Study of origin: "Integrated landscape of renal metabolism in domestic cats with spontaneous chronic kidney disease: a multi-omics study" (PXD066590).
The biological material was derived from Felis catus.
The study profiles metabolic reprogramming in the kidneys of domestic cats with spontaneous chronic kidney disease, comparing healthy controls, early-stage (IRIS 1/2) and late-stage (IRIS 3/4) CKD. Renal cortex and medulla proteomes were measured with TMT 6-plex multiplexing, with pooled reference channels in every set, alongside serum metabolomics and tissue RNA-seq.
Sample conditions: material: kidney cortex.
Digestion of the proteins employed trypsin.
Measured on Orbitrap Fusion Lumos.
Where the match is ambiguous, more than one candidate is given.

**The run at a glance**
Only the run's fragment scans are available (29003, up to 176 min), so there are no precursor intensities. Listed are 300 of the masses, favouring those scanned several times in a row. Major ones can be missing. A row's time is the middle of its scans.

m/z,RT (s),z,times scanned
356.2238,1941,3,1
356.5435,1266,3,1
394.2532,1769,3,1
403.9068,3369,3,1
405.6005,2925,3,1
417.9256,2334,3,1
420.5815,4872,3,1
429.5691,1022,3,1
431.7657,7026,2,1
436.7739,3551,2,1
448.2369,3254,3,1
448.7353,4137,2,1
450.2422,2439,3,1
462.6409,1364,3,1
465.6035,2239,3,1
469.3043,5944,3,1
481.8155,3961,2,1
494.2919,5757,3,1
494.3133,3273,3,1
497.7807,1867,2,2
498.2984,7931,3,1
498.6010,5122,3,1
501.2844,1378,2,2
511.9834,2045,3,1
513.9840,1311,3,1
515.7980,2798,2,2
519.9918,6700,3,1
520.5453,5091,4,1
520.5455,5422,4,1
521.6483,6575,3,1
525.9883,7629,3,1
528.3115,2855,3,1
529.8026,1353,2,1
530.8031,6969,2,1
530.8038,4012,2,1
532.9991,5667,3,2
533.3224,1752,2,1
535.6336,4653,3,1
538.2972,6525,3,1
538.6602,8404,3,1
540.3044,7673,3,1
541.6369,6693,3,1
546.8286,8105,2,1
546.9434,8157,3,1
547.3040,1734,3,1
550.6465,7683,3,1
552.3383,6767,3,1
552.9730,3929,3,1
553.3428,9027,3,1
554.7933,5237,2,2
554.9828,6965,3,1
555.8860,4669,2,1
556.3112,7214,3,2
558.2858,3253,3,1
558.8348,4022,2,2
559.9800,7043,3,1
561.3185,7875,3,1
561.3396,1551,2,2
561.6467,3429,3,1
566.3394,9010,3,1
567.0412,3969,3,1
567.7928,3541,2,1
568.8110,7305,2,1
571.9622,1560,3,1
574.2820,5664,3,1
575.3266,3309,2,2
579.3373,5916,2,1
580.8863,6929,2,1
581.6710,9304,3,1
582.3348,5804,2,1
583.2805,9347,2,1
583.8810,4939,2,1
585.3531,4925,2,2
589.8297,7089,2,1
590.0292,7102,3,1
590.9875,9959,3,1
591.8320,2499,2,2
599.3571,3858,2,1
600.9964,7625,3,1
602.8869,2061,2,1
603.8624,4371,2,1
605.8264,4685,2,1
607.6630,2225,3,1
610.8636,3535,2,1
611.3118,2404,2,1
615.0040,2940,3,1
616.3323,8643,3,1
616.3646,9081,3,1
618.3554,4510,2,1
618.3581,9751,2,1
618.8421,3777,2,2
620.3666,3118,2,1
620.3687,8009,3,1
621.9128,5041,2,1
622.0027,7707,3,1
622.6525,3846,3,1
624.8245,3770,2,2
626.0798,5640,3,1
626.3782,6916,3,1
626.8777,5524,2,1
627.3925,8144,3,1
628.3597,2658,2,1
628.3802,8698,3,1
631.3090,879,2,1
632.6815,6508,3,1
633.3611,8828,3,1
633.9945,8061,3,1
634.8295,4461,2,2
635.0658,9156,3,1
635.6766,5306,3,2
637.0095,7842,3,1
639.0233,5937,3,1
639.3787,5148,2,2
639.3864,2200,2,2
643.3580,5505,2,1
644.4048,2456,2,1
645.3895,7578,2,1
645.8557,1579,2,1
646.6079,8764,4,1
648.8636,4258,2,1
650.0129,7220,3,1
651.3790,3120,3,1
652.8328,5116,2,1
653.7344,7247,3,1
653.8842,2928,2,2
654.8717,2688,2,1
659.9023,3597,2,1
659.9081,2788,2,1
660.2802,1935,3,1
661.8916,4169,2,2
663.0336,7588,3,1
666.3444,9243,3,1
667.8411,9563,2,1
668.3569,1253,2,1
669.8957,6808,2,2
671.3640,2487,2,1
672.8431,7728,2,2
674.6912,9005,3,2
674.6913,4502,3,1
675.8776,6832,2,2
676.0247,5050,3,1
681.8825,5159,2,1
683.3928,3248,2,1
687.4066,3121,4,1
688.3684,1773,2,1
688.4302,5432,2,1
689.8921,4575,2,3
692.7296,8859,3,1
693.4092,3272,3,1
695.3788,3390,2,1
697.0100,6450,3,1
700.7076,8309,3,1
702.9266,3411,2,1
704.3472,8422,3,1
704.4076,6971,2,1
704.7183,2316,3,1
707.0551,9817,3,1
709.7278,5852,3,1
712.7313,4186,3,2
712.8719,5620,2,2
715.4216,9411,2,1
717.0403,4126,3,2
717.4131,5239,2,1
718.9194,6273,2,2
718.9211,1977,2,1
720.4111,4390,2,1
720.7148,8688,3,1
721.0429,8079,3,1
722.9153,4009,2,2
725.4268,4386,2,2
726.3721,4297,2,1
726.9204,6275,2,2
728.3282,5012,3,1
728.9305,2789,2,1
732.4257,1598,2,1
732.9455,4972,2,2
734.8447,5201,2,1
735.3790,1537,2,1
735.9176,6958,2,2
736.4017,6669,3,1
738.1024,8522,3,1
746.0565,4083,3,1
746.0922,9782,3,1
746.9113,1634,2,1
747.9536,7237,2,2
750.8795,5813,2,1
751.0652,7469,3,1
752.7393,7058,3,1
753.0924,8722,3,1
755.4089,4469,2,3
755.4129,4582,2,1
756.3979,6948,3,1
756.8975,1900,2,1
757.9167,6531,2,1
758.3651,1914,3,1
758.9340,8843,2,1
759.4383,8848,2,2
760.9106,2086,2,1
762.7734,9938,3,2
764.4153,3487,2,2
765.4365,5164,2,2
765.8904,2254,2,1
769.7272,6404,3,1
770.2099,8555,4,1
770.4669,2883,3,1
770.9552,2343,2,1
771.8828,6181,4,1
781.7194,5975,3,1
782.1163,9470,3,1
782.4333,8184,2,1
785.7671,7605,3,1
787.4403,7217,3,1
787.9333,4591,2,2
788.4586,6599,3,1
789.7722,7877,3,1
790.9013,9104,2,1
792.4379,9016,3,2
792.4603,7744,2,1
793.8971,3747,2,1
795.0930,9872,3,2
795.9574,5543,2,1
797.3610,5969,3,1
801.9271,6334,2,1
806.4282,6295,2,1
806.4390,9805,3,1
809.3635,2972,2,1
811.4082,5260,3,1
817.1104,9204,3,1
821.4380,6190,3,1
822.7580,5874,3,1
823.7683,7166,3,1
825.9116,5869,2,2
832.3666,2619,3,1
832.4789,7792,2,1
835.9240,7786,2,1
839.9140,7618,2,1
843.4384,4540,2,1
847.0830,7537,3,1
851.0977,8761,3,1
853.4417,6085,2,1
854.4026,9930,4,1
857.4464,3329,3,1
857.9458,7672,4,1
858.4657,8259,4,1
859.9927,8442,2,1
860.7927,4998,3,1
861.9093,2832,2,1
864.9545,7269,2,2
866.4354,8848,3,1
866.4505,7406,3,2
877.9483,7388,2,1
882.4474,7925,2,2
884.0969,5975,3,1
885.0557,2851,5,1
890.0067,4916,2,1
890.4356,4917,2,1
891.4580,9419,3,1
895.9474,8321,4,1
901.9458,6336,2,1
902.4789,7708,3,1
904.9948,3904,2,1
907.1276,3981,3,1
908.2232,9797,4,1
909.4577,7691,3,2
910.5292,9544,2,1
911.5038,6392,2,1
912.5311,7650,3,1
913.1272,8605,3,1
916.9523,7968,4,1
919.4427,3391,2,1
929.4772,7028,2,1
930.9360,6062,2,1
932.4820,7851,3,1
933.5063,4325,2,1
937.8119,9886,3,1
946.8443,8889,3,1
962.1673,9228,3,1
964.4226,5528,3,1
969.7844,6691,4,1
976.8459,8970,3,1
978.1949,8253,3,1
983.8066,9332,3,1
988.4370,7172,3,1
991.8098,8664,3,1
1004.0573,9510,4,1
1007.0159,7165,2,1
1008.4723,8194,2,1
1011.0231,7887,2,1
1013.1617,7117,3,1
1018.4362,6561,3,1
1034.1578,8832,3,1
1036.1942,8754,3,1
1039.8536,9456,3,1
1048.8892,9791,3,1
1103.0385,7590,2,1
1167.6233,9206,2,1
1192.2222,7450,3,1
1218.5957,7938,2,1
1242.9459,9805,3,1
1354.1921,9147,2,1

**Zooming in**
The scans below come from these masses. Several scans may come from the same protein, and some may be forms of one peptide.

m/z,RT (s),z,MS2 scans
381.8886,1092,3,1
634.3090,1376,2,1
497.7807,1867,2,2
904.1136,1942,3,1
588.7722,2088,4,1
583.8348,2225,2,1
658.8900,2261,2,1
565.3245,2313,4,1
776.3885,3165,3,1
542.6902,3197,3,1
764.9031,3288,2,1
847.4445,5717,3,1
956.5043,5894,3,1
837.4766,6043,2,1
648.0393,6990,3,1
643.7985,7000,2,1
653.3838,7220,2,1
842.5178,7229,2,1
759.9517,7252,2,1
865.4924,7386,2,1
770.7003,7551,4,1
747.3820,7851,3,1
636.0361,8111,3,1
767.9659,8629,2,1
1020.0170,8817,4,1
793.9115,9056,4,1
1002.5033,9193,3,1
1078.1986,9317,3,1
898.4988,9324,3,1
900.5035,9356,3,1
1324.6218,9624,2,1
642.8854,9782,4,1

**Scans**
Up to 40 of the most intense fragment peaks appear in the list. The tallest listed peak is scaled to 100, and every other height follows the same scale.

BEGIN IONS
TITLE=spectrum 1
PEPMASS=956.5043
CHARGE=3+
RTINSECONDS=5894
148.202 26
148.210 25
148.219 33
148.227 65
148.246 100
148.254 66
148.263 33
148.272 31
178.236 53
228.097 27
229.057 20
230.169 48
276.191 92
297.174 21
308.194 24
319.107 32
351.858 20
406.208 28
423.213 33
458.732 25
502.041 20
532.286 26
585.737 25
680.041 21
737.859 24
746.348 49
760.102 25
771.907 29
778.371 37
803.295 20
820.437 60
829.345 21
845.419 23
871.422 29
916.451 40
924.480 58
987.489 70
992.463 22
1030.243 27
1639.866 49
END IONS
Assigned peaks:
m/z 532.286: y4
m/z 992.463: y8
m/z 771.907: y13^2
m/z 1639.866: y14
m/z 820.437: y14^2
m/z 746.348: b5
m/z 845.419: b6
m/z 916.451: b7
m/z 987.489: b8
m/z 308.194: int PPL
m/z 230.169: tag ion
What it could be:
1. [TMT6plex]-GTDNEVAALQPPLVQLHEGHPYPR | fairly confident
From: Thrombospondin-like N-terminal domain-containing protein (COL18A1, A0ABI7ZPG2)

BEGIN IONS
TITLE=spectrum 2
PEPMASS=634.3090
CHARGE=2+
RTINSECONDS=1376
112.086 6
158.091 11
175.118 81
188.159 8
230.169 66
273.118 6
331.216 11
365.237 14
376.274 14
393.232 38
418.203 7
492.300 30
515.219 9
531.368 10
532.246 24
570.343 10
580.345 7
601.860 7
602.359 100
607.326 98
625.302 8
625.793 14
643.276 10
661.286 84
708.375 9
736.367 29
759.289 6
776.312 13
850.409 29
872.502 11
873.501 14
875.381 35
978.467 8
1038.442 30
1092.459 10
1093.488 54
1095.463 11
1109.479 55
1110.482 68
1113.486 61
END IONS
Assigned peaks:
m/z 175.118: y1
m/z 418.203: y3
m/z 532.246: y4
m/z 661.286: y5
m/z 776.312: y6
m/z 875.381: y7
m/z 393.232: b1
m/z 492.300: b2
m/z 607.326: b3
m/z 736.367: b4
m/z 850.409: b5
m/z 978.467: b6
m/z 1093.488: b7
m/z 158.091: y1-NH3
m/z 273.118: y2-NH3
m/z 515.219: y4-NH3
m/z 643.276: y5-H2O
m/z 759.289: y6-NH3
m/z 365.237: a1
m/z 708.375: a4
m/z 625.302: prec-H2O^2
m/z 625.793: prec-NH3^2
m/z 112.086: immonium R-NH3
m/z 230.169: tag ion
What it could be:
1. [TMT6plex]-YVDENQDR | confident
From: Cytosolic non-specific dipeptidase (CNDP2, A0ABI7X4T6)

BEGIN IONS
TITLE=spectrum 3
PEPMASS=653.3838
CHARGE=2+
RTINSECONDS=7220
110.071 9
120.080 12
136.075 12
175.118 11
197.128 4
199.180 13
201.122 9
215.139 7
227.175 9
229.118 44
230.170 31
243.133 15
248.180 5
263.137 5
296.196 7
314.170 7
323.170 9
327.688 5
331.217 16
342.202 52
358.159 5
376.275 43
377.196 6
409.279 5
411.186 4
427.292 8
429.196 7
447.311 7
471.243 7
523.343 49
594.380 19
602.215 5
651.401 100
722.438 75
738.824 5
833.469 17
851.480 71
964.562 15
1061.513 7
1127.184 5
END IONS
Assigned peaks:
m/z 376.275: y1
m/z 523.343: y2
m/z 594.380: y3
m/z 651.401: y4
m/z 722.438: y5
m/z 851.480: y6
m/z 964.562: y7
m/z 229.118: b2
m/z 342.202: b3
m/z 833.469: y6-H2O
m/z 201.122: a2
m/z 199.180: int LI-CO
m/z 215.139: int IE-CO
m/z 227.175: int LI
m/z 243.133: int IE
m/z 314.170: int IEA
m/z 471.243: int DLIE
m/z 120.080: immonium F
m/z 230.170: tag ion
What it could be:
1. IDLIEAGAFK[TMT6plex] | confident
From: Xaa-Arg dipeptidase (PM20D2, A0ABI7XM68)

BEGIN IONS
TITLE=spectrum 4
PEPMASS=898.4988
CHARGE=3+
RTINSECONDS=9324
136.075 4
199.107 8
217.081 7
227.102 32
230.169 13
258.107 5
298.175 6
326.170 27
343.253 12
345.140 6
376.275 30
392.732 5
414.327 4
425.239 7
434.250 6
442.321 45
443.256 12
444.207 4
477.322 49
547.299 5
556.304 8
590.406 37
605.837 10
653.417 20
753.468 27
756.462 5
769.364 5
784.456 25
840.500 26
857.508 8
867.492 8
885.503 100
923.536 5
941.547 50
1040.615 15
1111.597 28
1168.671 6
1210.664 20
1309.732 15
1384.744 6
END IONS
Assigned peaks:
m/z 376.275: y1
m/z 477.322: y2
m/z 590.406: y3
m/z 753.468: y4
m/z 840.500: y5
m/z 941.547: y6
m/z 1040.615: y7
m/z 1168.671: y8
m/z 1384.744: y10
m/z 343.253: b1
m/z 442.321: b2
m/z 653.417: b4
m/z 784.456: b5
m/z 885.503: b6
m/z 1111.597: b8
m/z 1210.664: b9
m/z 1309.732: b10
m/z 923.536: y6-H2O
m/z 867.492: b6-H2O
m/z 414.327: a2
m/z 756.462: a5
m/z 857.508: a6
m/z 199.107: int TP
m/z 217.081: int SE
m/z 227.102: int PE
m/z 258.107: int EQ
m/z 326.170: int PEV
m/z 345.140: int SEQ
m/z 425.239: int PEVV
m/z 444.207: int VSEQ
m/z 136.075: immonium Y
m/z 230.169: tag ion
What it could be:
1. [TMT6plex]-LVPNMTPEVVSEQVTSYLTK[TMT6plex] | confident
From: Cytosolic non-specific dipeptidase (CNDP2, A0ABI7X4T6)

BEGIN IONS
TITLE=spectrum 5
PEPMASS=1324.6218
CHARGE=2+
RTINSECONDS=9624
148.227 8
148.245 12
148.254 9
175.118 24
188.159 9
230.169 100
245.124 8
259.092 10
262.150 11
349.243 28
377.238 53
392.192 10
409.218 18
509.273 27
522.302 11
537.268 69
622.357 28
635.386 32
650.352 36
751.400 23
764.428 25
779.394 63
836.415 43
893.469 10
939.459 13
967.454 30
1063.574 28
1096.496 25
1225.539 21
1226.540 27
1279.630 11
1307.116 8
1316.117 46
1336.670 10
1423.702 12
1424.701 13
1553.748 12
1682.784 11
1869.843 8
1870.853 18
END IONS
Assigned peaks:
m/z 175.118: y1
m/z 262.150: y2
m/z 409.218: y3
m/z 522.302: y4
m/z 635.386: y5
m/z 764.428: y6
m/z 893.469: y7
m/z 1063.574: y9
m/z 1336.670: y12
m/z 1423.702: y13
m/z 1869.843: y17
m/z 377.238: b1
m/z 537.268: b2
m/z 650.352: b3
m/z 779.394: b4
m/z 836.415: b5
m/z 967.454: b6
m/z 1096.496: b7
m/z 1225.539: b8
m/z 245.124: y2-NH3
m/z 392.192: y3-NH3
m/z 349.243: a1
m/z 509.273: a2
m/z 622.357: a3
m/z 751.400: a4
m/z 939.459: a6
m/z 1316.117: prec-NH3^2
m/z 259.092: int EE
m/z 230.169: tag ion
m/z 1226.540: b8 iso1
m/z 1424.701: y13 iso1
m/z 1870.853: y17 iso1
What it could be:
1. [TMT6plex]-FC[Carbamidomethyl]LEGMEESGSEGLEELIFSR | confident
From: Cytosolic non-specific dipeptidase (CNDP2, A0ABI7X4T6)

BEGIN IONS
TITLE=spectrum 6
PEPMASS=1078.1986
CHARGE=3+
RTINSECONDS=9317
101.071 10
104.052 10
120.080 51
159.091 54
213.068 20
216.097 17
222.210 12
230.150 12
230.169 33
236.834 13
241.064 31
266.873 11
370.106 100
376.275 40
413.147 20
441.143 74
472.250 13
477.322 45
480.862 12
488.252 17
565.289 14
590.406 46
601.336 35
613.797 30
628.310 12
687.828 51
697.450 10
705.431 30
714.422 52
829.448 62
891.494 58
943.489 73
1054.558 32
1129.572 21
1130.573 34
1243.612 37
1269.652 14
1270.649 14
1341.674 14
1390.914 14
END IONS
Assigned peaks:
m/z 376.275: y1
m/z 477.322: y2
m/z 590.406: y3
m/z 705.431: y4
m/z 891.494: y6
m/z 1054.558: y7
m/z 1269.652: y9
m/z 488.252: b2
m/z 601.336: b3
m/z 714.422: b4
m/z 829.448: b5
m/z 943.489: b6
m/z 1129.572: b7
m/z 1243.612: b8
m/z 216.097: int SQ
m/z 101.071: immonium Q
m/z 104.052: immonium M
m/z 120.080: immonium F
m/z 159.091: immonium W
m/z 230.169: tag ion
m/z 1270.649: y9 iso1
What it could be:
1. [TMT6plex]-EEILDNWNMFVGSQATNYGEDLTK[TMT6plex] | confident
From: EF-hand domain-containing protein (RCN1, A0ABI7XJI8)

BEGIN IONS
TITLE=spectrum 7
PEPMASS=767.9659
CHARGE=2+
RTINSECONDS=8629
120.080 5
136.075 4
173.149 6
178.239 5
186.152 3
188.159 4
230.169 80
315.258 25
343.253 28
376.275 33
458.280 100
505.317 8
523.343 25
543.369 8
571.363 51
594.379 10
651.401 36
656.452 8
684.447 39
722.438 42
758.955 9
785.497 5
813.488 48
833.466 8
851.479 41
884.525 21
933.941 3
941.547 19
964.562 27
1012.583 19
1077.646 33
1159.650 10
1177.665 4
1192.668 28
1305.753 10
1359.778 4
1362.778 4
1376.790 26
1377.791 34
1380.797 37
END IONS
Against scan 3, the neutral mass is about 229.16 Da heavier. The peaks in common include scan 3's y1, y2, y3, y4, y5, y6 and y7. Moved by the same mass: that scan's b2 to 458.280, b3 to 571.363.
Assigned peaks:
m/z 376.275: y1
m/z 523.343: y2
m/z 594.379: y3
m/z 651.401: y4
m/z 722.438: y5
m/z 851.479: y6
m/z 964.562: y7
m/z 1077.646: y8
m/z 1192.668: y9
m/z 343.253: b1
m/z 458.280: b2
m/z 571.363: b3
m/z 684.447: b4
m/z 813.488: b5
m/z 884.525: b6
m/z 941.547: b7
m/z 1012.583: b8
m/z 1159.650: b9
m/z 833.466: y6-H2O
m/z 315.258: a1
m/z 543.369: a3
m/z 656.452: a4
m/z 785.497: a5
m/z 758.955: prec-H2O^2
m/z 120.080: immonium F
m/z 230.169: tag ion
What it could be:
1. [TMT6plex]-IDLIEAGAFK[TMT6plex] | confident
From: Xaa-Arg dipeptidase (PM20D2, A0ABI7XM68)

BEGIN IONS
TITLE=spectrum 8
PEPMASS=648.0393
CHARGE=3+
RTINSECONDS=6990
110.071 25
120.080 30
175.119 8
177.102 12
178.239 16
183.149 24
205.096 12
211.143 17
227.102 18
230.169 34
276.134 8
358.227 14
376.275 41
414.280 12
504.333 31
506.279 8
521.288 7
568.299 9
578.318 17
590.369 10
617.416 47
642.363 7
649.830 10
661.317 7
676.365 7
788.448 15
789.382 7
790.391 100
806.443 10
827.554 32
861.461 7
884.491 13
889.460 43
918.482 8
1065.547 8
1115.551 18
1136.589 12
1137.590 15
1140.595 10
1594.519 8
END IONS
Assigned peaks:
m/z 376.275: y1
m/z 504.333: y2
m/z 617.416: y3
m/z 827.554: y5
m/z 414.280: y5^2
m/z 358.227: b1
m/z 521.288: b2
m/z 790.391: b5
m/z 889.460: b6
m/z 1115.551: b8
m/z 861.461: a6
m/z 642.363: prec-NH3^3
m/z 183.149: int PI-CO
m/z 211.143: int PI
m/z 227.102: int PE
m/z 230.169: tag ion
What it could be:
1. [TMT6plex]-QYGPDVPEPILQK[TMT6plex] | confident
From: VWFA domain-containing protein (VWA8, A0ABI7Y807)

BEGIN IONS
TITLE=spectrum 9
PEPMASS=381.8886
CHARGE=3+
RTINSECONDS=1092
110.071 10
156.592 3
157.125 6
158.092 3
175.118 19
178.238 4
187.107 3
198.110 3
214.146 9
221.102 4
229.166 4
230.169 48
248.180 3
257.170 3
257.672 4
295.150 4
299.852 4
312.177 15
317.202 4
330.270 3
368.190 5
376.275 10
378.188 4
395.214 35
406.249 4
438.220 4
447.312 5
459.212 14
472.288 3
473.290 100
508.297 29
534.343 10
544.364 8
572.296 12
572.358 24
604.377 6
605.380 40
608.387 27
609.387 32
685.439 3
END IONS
Assigned peaks:
m/z 175.118: y1
m/z 312.177: y2
m/z 156.592: y2^2
m/z 459.212: y3
m/z 572.296: y4
m/z 473.290: b2
m/z 572.358: b3
m/z 685.439: b4
m/z 158.092: y1-NH3
m/z 295.150: y2-NH3
m/z 395.214: y3-CH4SO
m/z 508.297: y4-CH4SO
m/z 330.270: a1
m/z 544.364: a3
m/z 110.071: immonium H
m/z 230.169: tag ion
What it could be:
1. K[TMT6plex]DVLM[Oxidation]HR | leaning
From: Cytosolic non-specific dipeptidase (CNDP2, A0ABI7X4T6), if the peptide is right

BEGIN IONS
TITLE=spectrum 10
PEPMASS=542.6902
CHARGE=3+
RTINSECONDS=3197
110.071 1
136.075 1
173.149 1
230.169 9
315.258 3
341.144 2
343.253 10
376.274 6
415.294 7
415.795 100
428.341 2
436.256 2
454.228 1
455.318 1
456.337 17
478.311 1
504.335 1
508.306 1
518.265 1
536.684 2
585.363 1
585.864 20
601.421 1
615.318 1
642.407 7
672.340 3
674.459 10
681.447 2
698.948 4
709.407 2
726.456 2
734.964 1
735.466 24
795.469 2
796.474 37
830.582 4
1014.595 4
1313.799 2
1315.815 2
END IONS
Assigned peaks:
m/z 376.274: y1
m/z 830.582: y3
m/z 415.795: y3^2
m/z 585.864: y6^2
m/z 642.407: y7^2
m/z 343.253: b1
m/z 456.337: b2
m/z 681.447: b4
m/z 796.474: b5
m/z 315.258: a1
m/z 428.341: a2
m/z 536.684: prec-H2O^3
m/z 341.144: int PQD
m/z 454.228: int LPQD
m/z 455.318: int PK[TMT6plex]
m/z 230.169: tag ion
What it could be:
1. [TMT6plex]-LLPQDPK[TMT6plex]K[TMT6plex] | confident
From: maleylacetoacetate isomerase (GSTZ1, A0ABI7ZNH4)

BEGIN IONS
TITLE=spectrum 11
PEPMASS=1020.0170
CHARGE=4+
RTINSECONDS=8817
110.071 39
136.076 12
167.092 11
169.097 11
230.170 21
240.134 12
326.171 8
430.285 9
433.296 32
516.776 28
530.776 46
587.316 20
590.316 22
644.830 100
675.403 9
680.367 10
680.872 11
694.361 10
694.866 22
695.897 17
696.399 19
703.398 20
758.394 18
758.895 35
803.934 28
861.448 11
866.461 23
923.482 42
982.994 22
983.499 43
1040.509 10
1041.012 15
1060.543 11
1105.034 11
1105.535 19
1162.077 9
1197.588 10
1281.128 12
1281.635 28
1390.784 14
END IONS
Assigned peaks:
m/z 433.296: y2
m/z 1390.784: y10
m/z 695.897: y10^2
m/z 803.934: y12^2
m/z 861.448: y13^2
m/z 982.994: y15^2
m/z 1040.509: y16^2
m/z 1105.034: y17^2
m/z 1281.128: y21^2
m/z 430.285: b2
m/z 590.316: b3
m/z 703.398: b4
m/z 866.461: b5
m/z 923.482: b6
m/z 1060.543: b7
m/z 530.776: b7^2
m/z 587.316: b8^2
m/z 644.830: b9^2
m/z 694.361: b10^2
m/z 758.394: b11^2
m/z 675.403: a4
m/z 169.097: int PA
m/z 240.134: int PAA
m/z 110.071: immonium H
m/z 136.076: immonium Y
m/z 230.170: tag ion
m/z 694.866: b10^2 iso1
m/z 696.399: y10^2 iso1
m/z 758.895: b11^2 iso1
m/z 983.499: y15^2 iso1
m/z 1041.012: y16^2 iso1
m/z 1105.535: y17^2 iso1
m/z 1281.635: y21^2 iso1
What it could be:
1. [TMT6plex]-TVC[Carbamidomethyl]IYGHLDVQPAALEDGWDSEPFTLVERDGK[TMT6plex] picked at isotope +1 | confident
From: Cytosolic non-specific dipeptidase (CNDP2, A0ABI7X4T6)

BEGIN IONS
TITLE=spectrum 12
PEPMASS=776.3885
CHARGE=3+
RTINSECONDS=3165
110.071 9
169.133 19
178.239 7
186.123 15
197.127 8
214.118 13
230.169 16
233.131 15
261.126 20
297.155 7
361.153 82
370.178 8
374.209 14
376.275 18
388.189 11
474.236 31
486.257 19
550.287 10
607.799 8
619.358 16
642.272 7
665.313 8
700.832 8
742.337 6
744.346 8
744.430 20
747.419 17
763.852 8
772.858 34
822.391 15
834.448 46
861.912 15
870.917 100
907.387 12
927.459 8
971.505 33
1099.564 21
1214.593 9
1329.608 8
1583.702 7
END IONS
Assigned peaks:
m/z 376.275: y1
m/z 619.358: y3
m/z 747.419: y4
m/z 374.209: y4^2
m/z 834.448: y5
m/z 971.505: y6
m/z 486.257: y6^2
m/z 1099.564: y8
m/z 550.287: y8^2
m/z 1214.593: y9
m/z 607.799: y9^2
m/z 1329.608: y10
m/z 665.313: y10^2
m/z 700.832: y11^2
m/z 744.346: y12^2
m/z 772.858: y13^2
m/z 822.391: y14^2
m/z 870.917: y15^2
m/z 927.459: y16^2
m/z 214.118: b2
m/z 361.153: b3
m/z 474.236: b4
m/z 763.852: y13-H2O^2
m/z 861.912: y15-H2O^2
m/z 297.155: b3-CH4SO
m/z 186.123: a2
m/z 169.133: int PV-CO
m/z 197.127: int PV
m/z 233.131: int M[Oxidation]L-CO
m/z 261.126: int M[Oxidation]L
m/z 110.071: immonium H
m/z 230.169: tag ion
What it could be:
1. NVM[Oxidation]LLPVGSADDGAHSQNEK[TMT6plex] | confident
From: Cytosolic non-specific dipeptidase (CNDP2, A0ABI7X4T6)

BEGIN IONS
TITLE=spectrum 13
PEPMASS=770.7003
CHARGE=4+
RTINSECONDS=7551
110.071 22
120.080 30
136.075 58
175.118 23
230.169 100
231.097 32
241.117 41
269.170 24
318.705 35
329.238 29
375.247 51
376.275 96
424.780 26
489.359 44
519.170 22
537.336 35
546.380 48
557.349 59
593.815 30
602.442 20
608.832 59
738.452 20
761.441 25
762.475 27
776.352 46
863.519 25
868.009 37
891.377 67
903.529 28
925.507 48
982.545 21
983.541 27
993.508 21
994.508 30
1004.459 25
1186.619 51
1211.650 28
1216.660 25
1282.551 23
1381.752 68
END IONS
Assigned peaks:
m/z 376.275: y1
m/z 489.359: y2
m/z 602.442: y3
m/z 762.475: y4
m/z 863.519: y5
m/z 537.336: b3
m/z 269.170: b3^2
m/z 318.705: b4^2
m/z 375.247: b5^2
m/z 424.780: b6^2
m/z 868.009: b12^2
m/z 903.529: b13^2
m/z 110.071: immonium H
m/z 230.169: tag ion
What it could be:
1. [TMT6plex]-LGHVLVVDEADK[TMT6plex]APTNVTC[Carbamidomethyl]ILK[TMT6plex] | confident
From: VWFA domain-containing protein (VWA8, A0ABI7Y807)

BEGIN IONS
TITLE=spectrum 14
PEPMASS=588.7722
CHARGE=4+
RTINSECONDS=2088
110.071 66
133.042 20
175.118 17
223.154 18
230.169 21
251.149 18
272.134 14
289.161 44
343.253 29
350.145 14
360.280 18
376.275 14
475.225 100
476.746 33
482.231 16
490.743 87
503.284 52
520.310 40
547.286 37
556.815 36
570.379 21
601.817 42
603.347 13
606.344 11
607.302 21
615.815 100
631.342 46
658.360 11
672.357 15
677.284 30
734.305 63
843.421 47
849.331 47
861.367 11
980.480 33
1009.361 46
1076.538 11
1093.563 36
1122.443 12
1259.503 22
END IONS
Assigned peaks:
m/z 175.118: y1
m/z 289.161: y2
m/z 475.225: y4
m/z 677.284: y6
m/z 734.305: y7
m/z 849.331: y8
m/z 1009.361: y9
m/z 1122.443: y10
m/z 1259.503: y11
m/z 861.367: y15^2
m/z 343.253: b1
m/z 503.284: b2
m/z 631.342: b3
m/z 843.421: b5
m/z 980.480: b6
m/z 490.743: b6^2
m/z 1093.563: b7
m/z 547.286: b7^2
m/z 615.815: b8^2
m/z 672.357: b9^2
m/z 272.134: y2-NH3
m/z 482.231: b6-NH3^2
m/z 1076.538: b7-NH3
m/z 607.302: b8-NH3^2
m/z 603.347: a3
m/z 223.154: int HI-CO
m/z 251.149: int HI
m/z 350.145: int PDH
m/z 110.071: immonium H
m/z 133.042: immonium C(cam)
m/z 230.169: tag ion
What it could be:
1. [TMT6plex]-LC[Carbamidomethyl]QPDHIHIC[Carbamidomethyl]DGSDGENR | confident
From: Phosphoenolpyruvate carboxykinase, cytosolic [GTP] (PCK1, A0ABI7WKA3)

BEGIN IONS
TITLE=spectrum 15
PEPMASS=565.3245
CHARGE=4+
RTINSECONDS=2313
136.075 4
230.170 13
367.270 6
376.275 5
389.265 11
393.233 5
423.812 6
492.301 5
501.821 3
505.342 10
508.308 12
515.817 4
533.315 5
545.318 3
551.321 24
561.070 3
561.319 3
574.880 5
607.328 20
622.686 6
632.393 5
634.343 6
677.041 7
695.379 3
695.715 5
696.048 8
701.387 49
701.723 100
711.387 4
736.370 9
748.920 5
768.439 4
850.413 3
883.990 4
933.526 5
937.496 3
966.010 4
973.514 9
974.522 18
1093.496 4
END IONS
Compared with scan 2, this peptide measures about 990.67 Da heavier. The peaks in common include scan 2's b1, b2, b3, b4, b5 and b7.
Assigned peaks:
m/z 376.275: y1
m/z 367.270: y2^2
m/z 423.812: y3^2
m/z 505.342: y4^2
m/z 389.265: y5^3
m/z 508.308: y8^3
m/z 551.321: y9^3
m/z 883.990: y10^2
m/z 933.526: y11^2
m/z 622.686: y11^3
m/z 393.233: b1
m/z 492.301: b2
m/z 607.328: b3
m/z 736.370: b4
m/z 850.413: b5
m/z 1093.496: b7
m/z 574.880: y5-NH3^2
m/z 632.393: y6-NH3^2
m/z 561.070: prec-NH3^4
m/z 136.075: immonium Y
m/z 230.170: tag ion
m/z 561.319: prec-NH3^4 iso1
What it could be:
1. [TMT6plex]-YVDENQDRYIK[TMT6plex]K[TMT6plex] | confident
From: Cytosolic non-specific dipeptidase (CNDP2, A0ABI7X4T6)

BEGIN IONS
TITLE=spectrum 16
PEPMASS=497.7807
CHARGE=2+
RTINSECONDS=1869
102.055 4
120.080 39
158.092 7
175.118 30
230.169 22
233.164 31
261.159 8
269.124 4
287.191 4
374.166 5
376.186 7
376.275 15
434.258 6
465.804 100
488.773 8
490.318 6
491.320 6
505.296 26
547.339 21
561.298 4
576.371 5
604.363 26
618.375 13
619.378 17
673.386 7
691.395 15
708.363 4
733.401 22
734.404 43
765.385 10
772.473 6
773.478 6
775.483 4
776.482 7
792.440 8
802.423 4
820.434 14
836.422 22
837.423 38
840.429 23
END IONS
Assigned peaks:
m/z 175.118: y1
m/z 561.298: y5
m/z 708.363: y6
m/z 287.191: b1
m/z 434.258: b2
m/z 505.296: b3
m/z 604.363: b4
m/z 691.395: b5
m/z 820.434: b6
m/z 158.092: y1-NH3
m/z 374.166: y3-NH3
m/z 673.386: b5-H2O
m/z 802.423: b6-H2O
m/z 576.371: a4
m/z 792.440: a6
m/z 488.773: prec-H2O^2
m/z 102.055: immonium E
m/z 120.080: immonium F
m/z 230.169: tag ion
What it could be:
1. [TMT6plex]-GFAVSER | confident
From: Isochorismatase domain-containing protein 1 (ISOC1, A0ABI7Y884)

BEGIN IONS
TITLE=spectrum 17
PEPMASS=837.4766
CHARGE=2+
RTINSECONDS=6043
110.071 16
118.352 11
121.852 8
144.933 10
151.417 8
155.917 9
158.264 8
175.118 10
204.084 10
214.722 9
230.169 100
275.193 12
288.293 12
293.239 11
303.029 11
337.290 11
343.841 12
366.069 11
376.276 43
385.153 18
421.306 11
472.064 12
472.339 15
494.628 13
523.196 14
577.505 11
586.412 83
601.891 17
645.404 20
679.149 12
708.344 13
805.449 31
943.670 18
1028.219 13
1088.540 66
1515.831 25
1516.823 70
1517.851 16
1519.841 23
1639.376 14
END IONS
Assigned peaks: -
What it could be: no reliable match

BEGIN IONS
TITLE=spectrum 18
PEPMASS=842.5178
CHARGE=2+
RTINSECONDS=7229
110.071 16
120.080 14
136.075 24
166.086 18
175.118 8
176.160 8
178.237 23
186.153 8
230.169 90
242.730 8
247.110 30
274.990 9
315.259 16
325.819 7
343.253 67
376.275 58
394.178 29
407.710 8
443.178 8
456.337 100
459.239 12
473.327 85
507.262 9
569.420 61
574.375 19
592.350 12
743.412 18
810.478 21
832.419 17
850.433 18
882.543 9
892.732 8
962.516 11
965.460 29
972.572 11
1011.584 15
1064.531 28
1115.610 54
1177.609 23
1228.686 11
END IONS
Assigned peaks:
m/z 376.275: y1
m/z 473.327: y2
m/z 574.375: y3
m/z 1115.610: y8
m/z 1228.686: y9
m/z 343.253: b1
m/z 456.337: b2
m/z 569.420: b3
m/z 882.543: b6
m/z 1011.584: b7
m/z 315.259: a1
m/z 443.178: int PSEE
m/z 230.169: tag ion
What it could be:
1. [TMT6plex]-LILPSEEVTPK[TMT6plex] | confident
From: VWFA domain-containing protein (VWA8, A0ABI7Y807)

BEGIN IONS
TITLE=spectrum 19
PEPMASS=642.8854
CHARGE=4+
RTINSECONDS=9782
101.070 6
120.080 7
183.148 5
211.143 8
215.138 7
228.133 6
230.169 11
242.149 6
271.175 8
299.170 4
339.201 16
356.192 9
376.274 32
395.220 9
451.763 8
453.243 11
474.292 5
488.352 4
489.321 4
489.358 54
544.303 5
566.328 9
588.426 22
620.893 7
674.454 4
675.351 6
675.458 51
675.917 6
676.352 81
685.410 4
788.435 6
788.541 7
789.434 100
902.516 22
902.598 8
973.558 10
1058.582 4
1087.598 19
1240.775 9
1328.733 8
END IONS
Assigned peaks:
m/z 376.274: y1
m/z 489.358: y2
m/z 588.426: y3
m/z 675.458: y4
m/z 788.541: y5
m/z 1240.775: y9
m/z 620.893: y9^2
m/z 474.292: b2
m/z 676.352: b4
m/z 789.434: b5
m/z 902.516: b6
m/z 973.558: b7
m/z 1087.598: b9
m/z 1328.733: b11
m/z 675.917: y10-H2O^2
m/z 183.148: int PL-CO
m/z 211.143: int PL
m/z 228.133: int NL
m/z 242.149: int IQ
m/z 299.170: int GIQ
m/z 339.201: int IQP
m/z 356.192: int LQN
m/z 453.243: int PLQN
m/z 566.328: int PLQNL
m/z 101.070: immonium Q
m/z 230.169: tag ion
What it could be:
1. [TMT6plex]-MISDLIAGGIQPLQNLSVLK[TMT6plex] | confident
From: maleylacetoacetate isomerase (GSTZ1, A0ABI7ZNH4)

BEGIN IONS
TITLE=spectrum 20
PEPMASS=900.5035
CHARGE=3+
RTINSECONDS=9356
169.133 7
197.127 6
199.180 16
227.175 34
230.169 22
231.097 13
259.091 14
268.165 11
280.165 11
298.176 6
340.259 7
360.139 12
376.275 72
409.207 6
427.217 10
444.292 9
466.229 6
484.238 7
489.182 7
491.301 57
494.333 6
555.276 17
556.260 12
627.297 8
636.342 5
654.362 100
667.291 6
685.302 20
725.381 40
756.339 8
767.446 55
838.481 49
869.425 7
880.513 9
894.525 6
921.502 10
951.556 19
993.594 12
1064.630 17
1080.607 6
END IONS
Assigned peaks:
m/z 376.275: y1
m/z 491.301: y2
m/z 654.362: y3
m/z 767.446: y4
m/z 838.481: y5
m/z 951.556: y6
m/z 1080.607: y7
m/z 227.175: b2
m/z 340.259: b3
m/z 494.333: b5
m/z 894.525: b9
m/z 993.594: b10
m/z 1064.630: b11
m/z 199.180: a2
m/z 169.133: int PV-CO
m/z 197.127: int PV
m/z 231.097: int TE
m/z 259.091: int EE
m/z 268.165: int IPG
m/z 280.165: int PVT-H2O
m/z 298.176: int PVT
m/z 360.139: int TEE
m/z 427.217: int PVTE
m/z 484.238: int PGISE
m/z 489.182: int TEEE
m/z 555.276: int PGISEA
m/z 556.260: int PVTEE
m/z 685.302: int PVTEEE
m/z 230.169: tag ion
What it could be:
1. ILIPGISEAVAPVTEEELALYDK[TMT6plex] | confident
From: Cytosolic non-specific dipeptidase (CNDP2, A0ABI7X4T6)

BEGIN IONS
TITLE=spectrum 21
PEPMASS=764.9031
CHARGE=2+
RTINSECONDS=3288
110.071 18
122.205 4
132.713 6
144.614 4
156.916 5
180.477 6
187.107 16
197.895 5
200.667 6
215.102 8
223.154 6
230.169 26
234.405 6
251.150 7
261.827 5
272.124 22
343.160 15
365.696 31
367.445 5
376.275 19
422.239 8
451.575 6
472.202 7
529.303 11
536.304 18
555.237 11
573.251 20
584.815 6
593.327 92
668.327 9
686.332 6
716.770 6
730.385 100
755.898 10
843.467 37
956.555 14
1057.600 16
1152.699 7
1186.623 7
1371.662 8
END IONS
Assigned peaks:
m/z 376.275: y1
m/z 536.304: y2
m/z 593.327: y3
m/z 730.385: y4
m/z 843.467: y5
m/z 956.555: y6
m/z 1057.600: y7
m/z 529.303: y7^2
m/z 215.102: b2
m/z 272.124: b3
m/z 343.160: b4
m/z 472.202: b5
m/z 573.251: b6
m/z 686.332: b7
m/z 584.815: y8-H2O^2
m/z 555.237: b6-H2O
m/z 668.327: b7-H2O
m/z 187.107: a2
m/z 755.898: prec-H2O^2
m/z 223.154: int LH-CO
m/z 251.150: int LH
m/z 110.071: immonium H
m/z 230.169: tag ion
What it could be:
1. DVGAETLLHGC[Carbamidomethyl]K[TMT6plex] | confident
From: Cytosolic non-specific dipeptidase (CNDP2, A0ABI7X4T6)

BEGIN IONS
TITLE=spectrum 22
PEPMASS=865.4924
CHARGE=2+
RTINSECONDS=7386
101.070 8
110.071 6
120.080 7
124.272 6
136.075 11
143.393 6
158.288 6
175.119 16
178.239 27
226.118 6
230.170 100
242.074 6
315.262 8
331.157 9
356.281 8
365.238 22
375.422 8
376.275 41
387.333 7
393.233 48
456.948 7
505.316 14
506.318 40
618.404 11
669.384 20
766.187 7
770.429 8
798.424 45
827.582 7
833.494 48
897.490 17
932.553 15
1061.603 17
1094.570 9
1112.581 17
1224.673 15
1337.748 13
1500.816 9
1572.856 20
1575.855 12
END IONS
Assigned peaks:
m/z 376.275: y1
m/z 505.316: y2
m/z 618.404: y3
m/z 833.494: y5
m/z 932.553: y6
m/z 1061.603: y7
m/z 1224.673: y8
m/z 1337.748: y9
m/z 393.233: b1
m/z 506.318: b2
m/z 669.384: b3
m/z 798.424: b4
m/z 897.490: b5
m/z 1112.581: b7
m/z 1094.570: b7-H2O
m/z 365.238: a1
m/z 770.429: a4
m/z 101.070: immonium Q
m/z 136.075: immonium Y
m/z 230.170: tag ion
What it could be:
1. [TMT6plex]-YLYEVSQLEK[TMT6plex] | confident
From: Cytosolic non-specific dipeptidase (CNDP2, A0ABI7X4T6)

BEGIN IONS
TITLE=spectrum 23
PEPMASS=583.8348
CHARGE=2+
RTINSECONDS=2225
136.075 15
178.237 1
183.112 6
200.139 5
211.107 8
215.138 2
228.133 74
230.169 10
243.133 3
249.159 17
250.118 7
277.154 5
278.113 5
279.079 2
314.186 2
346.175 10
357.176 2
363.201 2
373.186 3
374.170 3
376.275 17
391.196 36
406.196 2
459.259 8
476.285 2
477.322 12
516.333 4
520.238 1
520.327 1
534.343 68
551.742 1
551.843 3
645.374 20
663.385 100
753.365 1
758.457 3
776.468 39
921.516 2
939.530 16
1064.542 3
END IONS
Assigned peaks:
m/z 376.275: y1
m/z 477.322: y2
m/z 534.343: y3
m/z 663.385: y4
m/z 776.468: y5
m/z 939.530: y6
m/z 228.133: b2
m/z 391.196: b3
m/z 516.333: y3-H2O
m/z 645.374: y4-H2O
m/z 758.457: y5-H2O
m/z 921.516: y6-H2O
m/z 211.107: b2-NH3
m/z 373.186: b3-H2O
m/z 374.170: b3-NH3
m/z 200.139: a2
m/z 363.201: a3
m/z 215.138: int IE-CO
m/z 243.133: int IE
m/z 249.159: int YI-CO
m/z 250.118: int NY-CO
m/z 277.154: int YI
m/z 278.113: int NY
m/z 406.196: int YIE
m/z 520.238: int NYIE
m/z 136.075: immonium Y
m/z 230.169: tag ion
What it could be:
1. LNYIEGTK[TMT6plex] | confident
From: Cytosolic non-specific dipeptidase (CNDP2, A0ABI7X4T6)

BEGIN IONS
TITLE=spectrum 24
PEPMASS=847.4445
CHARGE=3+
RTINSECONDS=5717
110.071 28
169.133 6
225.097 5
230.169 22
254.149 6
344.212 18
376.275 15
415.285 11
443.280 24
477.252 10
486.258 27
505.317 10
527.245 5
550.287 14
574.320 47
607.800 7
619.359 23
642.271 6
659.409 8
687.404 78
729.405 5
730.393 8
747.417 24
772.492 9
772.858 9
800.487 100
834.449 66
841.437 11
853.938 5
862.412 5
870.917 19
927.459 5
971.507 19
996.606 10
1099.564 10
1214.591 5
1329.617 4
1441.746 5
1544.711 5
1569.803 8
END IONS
Relative to scan 12, the neutral mass is about 213.17 Da heavier. Recurring here: that scan's y8, y8^2, y9, y9^2, y10, y13^2, y15^2 and y16^2. Moved by the same mass: scan 12's b3 to 574.320, b4 to 687.404.
Assigned peaks:
m/z 376.275: y1
m/z 505.317: y2
m/z 619.359: y3
m/z 747.417: y4
m/z 834.449: y5
m/z 971.507: y6
m/z 486.258: y6^2
m/z 1099.564: y8
m/z 550.287: y8^2
m/z 1214.591: y9
m/z 607.800: y9^2
m/z 1329.617: y10
m/z 1544.711: y13
m/z 772.858: y13^2
m/z 870.917: y15^2
m/z 927.459: y16^2
m/z 344.212: b1
m/z 443.280: b2
m/z 574.320: b3
m/z 687.404: b4
m/z 800.487: b5
m/z 996.606: b7
m/z 1441.746: b12
m/z 1569.803: b14
m/z 853.938: b15^2
m/z 729.405: y4-H2O
m/z 730.393: y4-NH3
m/z 477.252: y6-H2O^2
m/z 862.412: y15-NH3^2
m/z 415.285: a2
m/z 659.409: a4
m/z 772.492: a5
m/z 841.437: prec-H2O^3
m/z 225.097: int HS
m/z 254.149: int PVG
m/z 527.245: int PVGSAD
m/z 110.071: immonium H
m/z 230.169: tag ion
What it could be:
1. [TMT6plex]-NVMLLPVGSADDGAHSQNEK[TMT6plex] | confident
From: Cytosolic non-specific dipeptidase (CNDP2, A0ABI7X4T6)

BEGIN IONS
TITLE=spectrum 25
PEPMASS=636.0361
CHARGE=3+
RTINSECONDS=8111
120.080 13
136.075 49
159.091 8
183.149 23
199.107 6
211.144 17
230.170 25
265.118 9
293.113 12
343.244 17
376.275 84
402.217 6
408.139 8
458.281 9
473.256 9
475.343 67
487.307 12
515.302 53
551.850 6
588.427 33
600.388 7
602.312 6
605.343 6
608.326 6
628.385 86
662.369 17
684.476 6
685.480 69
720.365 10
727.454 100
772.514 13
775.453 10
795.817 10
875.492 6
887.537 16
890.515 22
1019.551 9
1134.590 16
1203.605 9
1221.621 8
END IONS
Assigned peaks:
m/z 376.275: y1
m/z 475.343: y2
m/z 588.427: y3
m/z 685.480: y4
m/z 343.244: y4^2
m/z 772.514: y5
m/z 887.537: y6
m/z 402.217: b2
m/z 515.302: b3
m/z 628.385: b4
m/z 727.454: b5
m/z 890.515: b6
m/z 1019.551: b7
m/z 1134.590: b8
m/z 1221.621: b9
m/z 1203.605: b9-H2O
m/z 487.307: a3
m/z 600.388: a4
m/z 183.149: int PL-CO
m/z 211.144: int PL
m/z 265.118: int YE-CO
m/z 293.113: int YE
m/z 408.139: int YED
m/z 136.075: immonium Y
m/z 230.170: tag ion
What it could be:
1. [TMT6plex]-DGLIVYEDSPLVK[TMT6plex] | confident
From: VWFA domain-containing protein (VWA8, A0ABI7Y807)

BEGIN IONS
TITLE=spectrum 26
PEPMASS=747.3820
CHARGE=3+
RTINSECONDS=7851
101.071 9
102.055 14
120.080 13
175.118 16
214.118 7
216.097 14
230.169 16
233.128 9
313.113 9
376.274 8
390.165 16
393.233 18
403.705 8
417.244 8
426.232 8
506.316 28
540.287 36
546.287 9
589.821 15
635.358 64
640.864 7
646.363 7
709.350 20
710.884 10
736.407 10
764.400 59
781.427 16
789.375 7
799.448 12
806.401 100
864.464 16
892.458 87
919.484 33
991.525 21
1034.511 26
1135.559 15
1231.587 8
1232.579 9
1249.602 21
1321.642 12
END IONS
Assigned peaks:
m/z 175.118: y1
m/z 417.244: y3
m/z 546.287: y4
m/z 709.350: y5
m/z 806.401: y6
m/z 403.705: y6^2
m/z 919.484: y7
m/z 1034.511: y8
m/z 1135.559: y9
m/z 1249.602: y10
m/z 393.233: b1
m/z 506.316: b2
m/z 635.358: b3
m/z 764.400: b4
m/z 892.458: b5
m/z 991.525: b6
m/z 1321.642: b9
m/z 789.375: y6-NH3
m/z 1231.587: y10-H2O
m/z 1232.579: y10-NH3
m/z 736.407: a4
m/z 864.464: a5
m/z 214.118: int VN
m/z 216.097: int NT
m/z 390.165: int PYE
m/z 101.071: immonium Q
m/z 102.055: immonium E
m/z 230.169: tag ion
What it could be:
1. [TMT6plex]-YLEEQVNTDLPYEIER | confident
From: Phosphoenolpyruvate carboxykinase, cytosolic [GTP] (PCK1, A0ABI7WKA3)

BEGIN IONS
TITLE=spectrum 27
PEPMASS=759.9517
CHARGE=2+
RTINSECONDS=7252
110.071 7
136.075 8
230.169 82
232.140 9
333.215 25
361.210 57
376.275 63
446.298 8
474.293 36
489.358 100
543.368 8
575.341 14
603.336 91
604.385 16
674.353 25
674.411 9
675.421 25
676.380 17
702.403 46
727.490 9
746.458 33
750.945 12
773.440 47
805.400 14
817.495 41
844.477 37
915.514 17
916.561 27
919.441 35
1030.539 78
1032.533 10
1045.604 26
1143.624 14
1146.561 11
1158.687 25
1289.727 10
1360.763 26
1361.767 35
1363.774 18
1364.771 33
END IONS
Assigned peaks:
m/z 376.275: y1
m/z 489.358: y2
m/z 604.385: y3
m/z 675.421: y4
m/z 746.458: y5
m/z 817.495: y6
m/z 916.561: y7
m/z 1045.604: y8
m/z 1158.687: y9
m/z 361.210: b1
m/z 474.293: b2
m/z 603.336: b3
m/z 702.403: b4
m/z 773.440: b5
m/z 844.477: b6
m/z 915.514: b7
m/z 1030.539: b8
m/z 1143.624: b9
m/z 333.215: a1
m/z 446.298: a2
m/z 575.341: a3
m/z 674.411: a4
m/z 750.945: prec-H2O^2
m/z 230.169: tag ion
What it could be:
1. [TMT6plex]-MLEVAAADIK[TMT6plex] | confident
From: Cytosolic non-specific dipeptidase (CNDP2, A0ABI7X4T6)

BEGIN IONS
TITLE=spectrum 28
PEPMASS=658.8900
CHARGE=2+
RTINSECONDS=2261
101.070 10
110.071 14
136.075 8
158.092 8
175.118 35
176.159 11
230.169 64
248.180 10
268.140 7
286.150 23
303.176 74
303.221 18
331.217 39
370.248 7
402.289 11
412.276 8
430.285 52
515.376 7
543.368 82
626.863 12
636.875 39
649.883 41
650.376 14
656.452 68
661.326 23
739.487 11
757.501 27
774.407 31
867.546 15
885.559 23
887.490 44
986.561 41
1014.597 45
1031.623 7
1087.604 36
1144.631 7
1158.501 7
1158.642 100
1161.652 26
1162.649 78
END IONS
Assigned peaks:
m/z 175.118: y1
m/z 303.176: y2
m/z 661.326: y5
m/z 774.407: y6
m/z 887.490: y7
m/z 986.561: y8
m/z 331.217: b1
m/z 430.285: b2
m/z 543.368: b3
m/z 656.452: b4
m/z 757.501: b5
m/z 885.559: b6
m/z 1014.597: b7
m/z 158.092: y1-NH3
m/z 286.150: y2-NH3
m/z 412.276: b2-H2O
m/z 739.487: b5-H2O
m/z 867.546: b6-H2O
m/z 303.221: a1
m/z 402.289: a2
m/z 515.376: a3
m/z 649.883: prec-H2O^2
m/z 650.376: prec-NH3^2
m/z 101.070: immonium Q
m/z 230.169: tag ion
What it could be:
1. [TMT6plex]-TVIITQEQR | confident
From: Phosphoenolpyruvate carboxykinase, cytosolic [GTP] (PCK1, A0ABI7WKA3)

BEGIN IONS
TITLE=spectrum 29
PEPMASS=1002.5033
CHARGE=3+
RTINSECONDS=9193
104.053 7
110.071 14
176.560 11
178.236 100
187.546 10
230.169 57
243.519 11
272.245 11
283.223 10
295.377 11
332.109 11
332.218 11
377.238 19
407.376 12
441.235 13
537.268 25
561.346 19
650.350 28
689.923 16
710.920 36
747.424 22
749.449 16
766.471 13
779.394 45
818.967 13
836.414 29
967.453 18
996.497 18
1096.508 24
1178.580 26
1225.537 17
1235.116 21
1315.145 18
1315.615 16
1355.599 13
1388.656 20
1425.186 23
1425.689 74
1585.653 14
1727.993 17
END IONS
Compared with scan 5, the neutral mass is about 357.26 Da heavier. Shared peaks include scan 5's b1, b2, b3, b4, b5, b6, b7 and b8. Moved by the same mass: scan 5's y3 to 766.471 (y4 here).
Assigned peaks:
m/z 766.471: y4
m/z 561.346: y7^2
m/z 710.920: y10^2
m/z 818.967: y12^2
m/z 1178.580: y19^2
m/z 1235.116: y20^2
m/z 1315.145: y21^2
m/z 377.238: b1
m/z 537.268: b2
m/z 650.350: b3
m/z 779.394: b4
m/z 836.414: b5
m/z 967.453: b6
m/z 1096.508: b7
m/z 1225.537: b8
m/z 1585.653: b12
m/z 1315.615: b21^2
m/z 749.449: y4-NH3
m/z 996.497: prec-H2O^3
m/z 104.053: immonium M
m/z 230.169: tag ion
What it could be:
1. [TMT6plex]-FC[Carbamidomethyl]LEGMEESGSEGLEELIFSRK[TMT6plex] | confident
From: Cytosolic non-specific dipeptidase (CNDP2, A0ABI7X4T6)

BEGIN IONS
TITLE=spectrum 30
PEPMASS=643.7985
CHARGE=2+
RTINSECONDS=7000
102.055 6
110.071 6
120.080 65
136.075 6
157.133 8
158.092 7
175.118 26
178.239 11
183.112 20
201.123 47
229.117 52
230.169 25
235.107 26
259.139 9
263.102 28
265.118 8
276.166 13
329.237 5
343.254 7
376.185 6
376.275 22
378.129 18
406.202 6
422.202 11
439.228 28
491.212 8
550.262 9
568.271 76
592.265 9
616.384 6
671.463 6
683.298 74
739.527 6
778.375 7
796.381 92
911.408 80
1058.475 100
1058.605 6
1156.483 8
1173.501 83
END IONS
Assigned peaks:
m/z 175.118: y1
m/z 276.166: y2
m/z 439.228: y3
m/z 568.271: y4
m/z 683.298: y5
m/z 796.381: y6
m/z 911.408: y7
m/z 1058.475: y8
m/z 1173.501: y9
m/z 229.117: b2
m/z 376.185: b3
m/z 491.212: b4
m/z 158.092: y1-NH3
m/z 259.139: y2-NH3
m/z 422.202: y3-NH3
m/z 550.262: y4-H2O
m/z 778.375: y6-H2O
m/z 1156.483: y9-NH3
m/z 201.123: a2
m/z 235.107: int DF-CO
m/z 263.102: int DF
m/z 265.118: int YT
m/z 378.129: int DFD
m/z 102.055: immonium E
m/z 120.080: immonium F
m/z 136.075: immonium Y
What it could be:
1. IDFDLDEYTR | confident
From: Cytosolic non-specific dipeptidase (CNDP2, A0ABI7X4T6)

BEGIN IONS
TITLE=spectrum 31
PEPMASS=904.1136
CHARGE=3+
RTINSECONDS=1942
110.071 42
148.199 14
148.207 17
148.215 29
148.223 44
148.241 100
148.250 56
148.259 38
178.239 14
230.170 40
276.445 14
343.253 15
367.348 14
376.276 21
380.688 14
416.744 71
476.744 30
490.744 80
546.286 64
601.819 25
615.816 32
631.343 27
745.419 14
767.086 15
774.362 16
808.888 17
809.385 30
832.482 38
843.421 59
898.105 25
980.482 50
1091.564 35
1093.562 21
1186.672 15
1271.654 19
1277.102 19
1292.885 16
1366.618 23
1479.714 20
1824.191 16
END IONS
Assigned peaks:
m/z 376.276: y1
m/z 832.482: y5
m/z 416.744: y5^2
m/z 1091.564: y8
m/z 546.286: y8^2
m/z 1366.618: y10
m/z 1479.714: y11
m/z 808.888: y12^2
m/z 343.253: b1
m/z 631.343: b3
m/z 843.421: b5
m/z 980.482: b6
m/z 490.744: b6^2
m/z 1093.562: b7
m/z 615.816: b8^2
m/z 898.105: prec-NH3^3
m/z 110.071: immonium H
m/z 230.170: tag ion
m/z 809.385: y12^2 iso1
What it could be:
1. [TMT6plex]-LC[Carbamidomethyl]QPDHIHIC[Carbamidomethyl]DGSDGENRK[TMT6plex] picked at isotope +1 | confident
From: Phosphoenolpyruvate carboxykinase, cytosolic [GTP] (PCK1, A0ABI7WKA3)

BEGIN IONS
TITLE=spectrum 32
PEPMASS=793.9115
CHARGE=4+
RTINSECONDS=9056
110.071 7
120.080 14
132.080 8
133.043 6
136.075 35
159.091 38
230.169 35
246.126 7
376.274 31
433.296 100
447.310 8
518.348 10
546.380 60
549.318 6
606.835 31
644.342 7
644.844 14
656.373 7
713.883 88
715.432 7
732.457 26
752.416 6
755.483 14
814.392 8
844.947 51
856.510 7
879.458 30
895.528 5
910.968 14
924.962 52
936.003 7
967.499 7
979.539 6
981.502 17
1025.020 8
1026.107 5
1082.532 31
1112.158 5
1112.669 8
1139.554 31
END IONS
Assigned peaks:
m/z 376.274: y1
m/z 433.296: y2
m/z 546.380: y3
m/z 732.457: y4
m/z 895.528: y5
m/z 549.318: b5^2
m/z 606.835: b6^2
m/z 656.373: b7^2
m/z 713.883: b8^2
m/z 844.947: b10^2
m/z 924.962: b11^2
m/z 981.502: b12^2
m/z 1025.020: b13^2
m/z 1082.532: b14^2
m/z 1139.554: b15^2
m/z 715.432: y4-NH3
m/z 120.080: immonium F
m/z 133.043: immonium C(cam)
m/z 136.075: immonium Y
m/z 159.091: immonium W
m/z 230.169: tag ion
What it could be:
1. [TMT6plex]-DTFFK[TMT6plex]DVDYVC[Carbamidomethyl]ISDNYWLGK[TMT6plex] | confident
From: Cytosolic non-specific dipeptidase (CNDP2, A0ABI7X4T6)

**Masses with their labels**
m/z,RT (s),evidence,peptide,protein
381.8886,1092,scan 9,K[TMT6plex]DVLM[Oxidation]HR (uncertain),"CNDP2, if the peptide is right"
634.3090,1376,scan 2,[TMT6plex]-YVDENQDR,CNDP2
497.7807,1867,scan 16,[TMT6plex]-GFAVSER,ISOC1
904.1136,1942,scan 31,[TMT6plex]-LC[Carbamidomethyl]QPDHIHIC[Carbamidomethyl]DGSDGENRK[TMT6plex] picked at isotope +1,PCK1
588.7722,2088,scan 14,[TMT6plex]-LC[Carbamidomethyl]QPDHIHIC[Carbamidomethyl]DGSDGENR,PCK1
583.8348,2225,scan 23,LNYIEGTK[TMT6plex],CNDP2
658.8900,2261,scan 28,[TMT6plex]-TVIITQEQR,PCK1
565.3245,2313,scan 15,[TMT6plex]-YVDENQDRYIK[TMT6plex]K[TMT6plex],CNDP2
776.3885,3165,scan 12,NVM[Oxidation]LLPVGSADDGAHSQNEK[TMT6plex],CNDP2
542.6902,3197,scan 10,[TMT6plex]-LLPQDPK[TMT6plex]K[TMT6plex],GSTZ1
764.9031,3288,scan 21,DVGAETLLHGC[Carbamidomethyl]K[TMT6plex],CNDP2
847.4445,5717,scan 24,[TMT6plex]-NVMLLPVGSADDGAHSQNEK[TMT6plex],CNDP2
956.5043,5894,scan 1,[TMT6plex]-GTDNEVAALQPPLVQLHEGHPYPR,COL18A1
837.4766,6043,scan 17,unknown,-
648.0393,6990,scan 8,[TMT6plex]-QYGPDVPEPILQK[TMT6plex],VWA8
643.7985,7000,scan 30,IDFDLDEYTR,CNDP2
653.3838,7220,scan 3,IDLIEAGAFK[TMT6plex],PM20D2
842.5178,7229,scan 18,[TMT6plex]-LILPSEEVTPK[TMT6plex],VWA8
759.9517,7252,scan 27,[TMT6plex]-MLEVAAADIK[TMT6plex],CNDP2
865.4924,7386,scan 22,[TMT6plex]-YLYEVSQLEK[TMT6plex],CNDP2
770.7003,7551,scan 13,[TMT6plex]-LGHVLVVDEADK[TMT6plex]APTNVTC[Carbamidomethyl]ILK[TMT6plex],VWA8
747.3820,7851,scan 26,[TMT6plex]-YLEEQVNTDLPYEIER,PCK1
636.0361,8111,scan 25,[TMT6plex]-DGLIVYEDSPLVK[TMT6plex],VWA8
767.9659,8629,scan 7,[TMT6plex]-IDLIEAGAFK[TMT6plex],PM20D2
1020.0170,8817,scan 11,[TMT6plex]-TVC[Carbamidomethyl]IYGHLDVQPAALEDGWDSEPFTLVERDGK[TMT6plex] picked at isotope +1,CNDP2
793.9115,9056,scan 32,[TMT6plex]-DTFFK[TMT6plex]DVDYVC[Carbamidomethyl]ISDNYWLGK[TMT6plex],CNDP2
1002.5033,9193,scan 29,[TMT6plex]-FC[Carbamidomethyl]LEGMEESGSEGLEELIFSRK[TMT6plex],CNDP2
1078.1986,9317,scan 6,[TMT6plex]-EEILDNWNMFVGSQATNYGEDLTK[TMT6plex],RCN1
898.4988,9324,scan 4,[TMT6plex]-LVPNMTPEVVSEQVTSYLTK[TMT6plex],CNDP2
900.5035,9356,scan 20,ILIPGISEAVAPVTEEELALYDK[TMT6plex],CNDP2
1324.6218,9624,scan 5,[TMT6plex]-FC[Carbamidomethyl]LEGMEESGSEGLEELIFSR,CNDP2
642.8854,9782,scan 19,[TMT6plex]-MISDLIAGGIQPLQNLSVLK[TMT6plex],GSTZ1

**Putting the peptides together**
- Scans 2, 4, 5, 11, 12, 15, 20, 21, 22, 23, 24, 27, 29, 30 and 32: 14 peptides of Cytosolic non-specific dipeptidase (CNDP2, A0ABI7X4T6). These scans cover residues 10-21, 44-53, 93-124, 160-201, 257-301, 344-363, 431-450, 454-461 and 466-475 of its 475 residues. Scan 9 may belong here too.
- Scans 8, 13, 18 and 25: 4 peptides of VWFA domain-containing protein (VWA8, A0ABI7Y807). These scans cover residues 824-836, 840-861, 942-954 and 1205-1215 of its 1906 residues.
- Scans 10 and 19: 2 peptides of maleylacetoacetate isomerase (GSTZ1, A0ABI7ZNH4). These scans cover residues 89-96 and 102-121 of its 217 residues.
- Scans 14, 26, 28 and 31: 4 peptides of Phosphoenolpyruvate carboxykinase, cytosolic [GTP] (PCK1, A0ABI7WKA3). These scans cover residues 37-55, 92-100 and 595-610 of its 622 residues.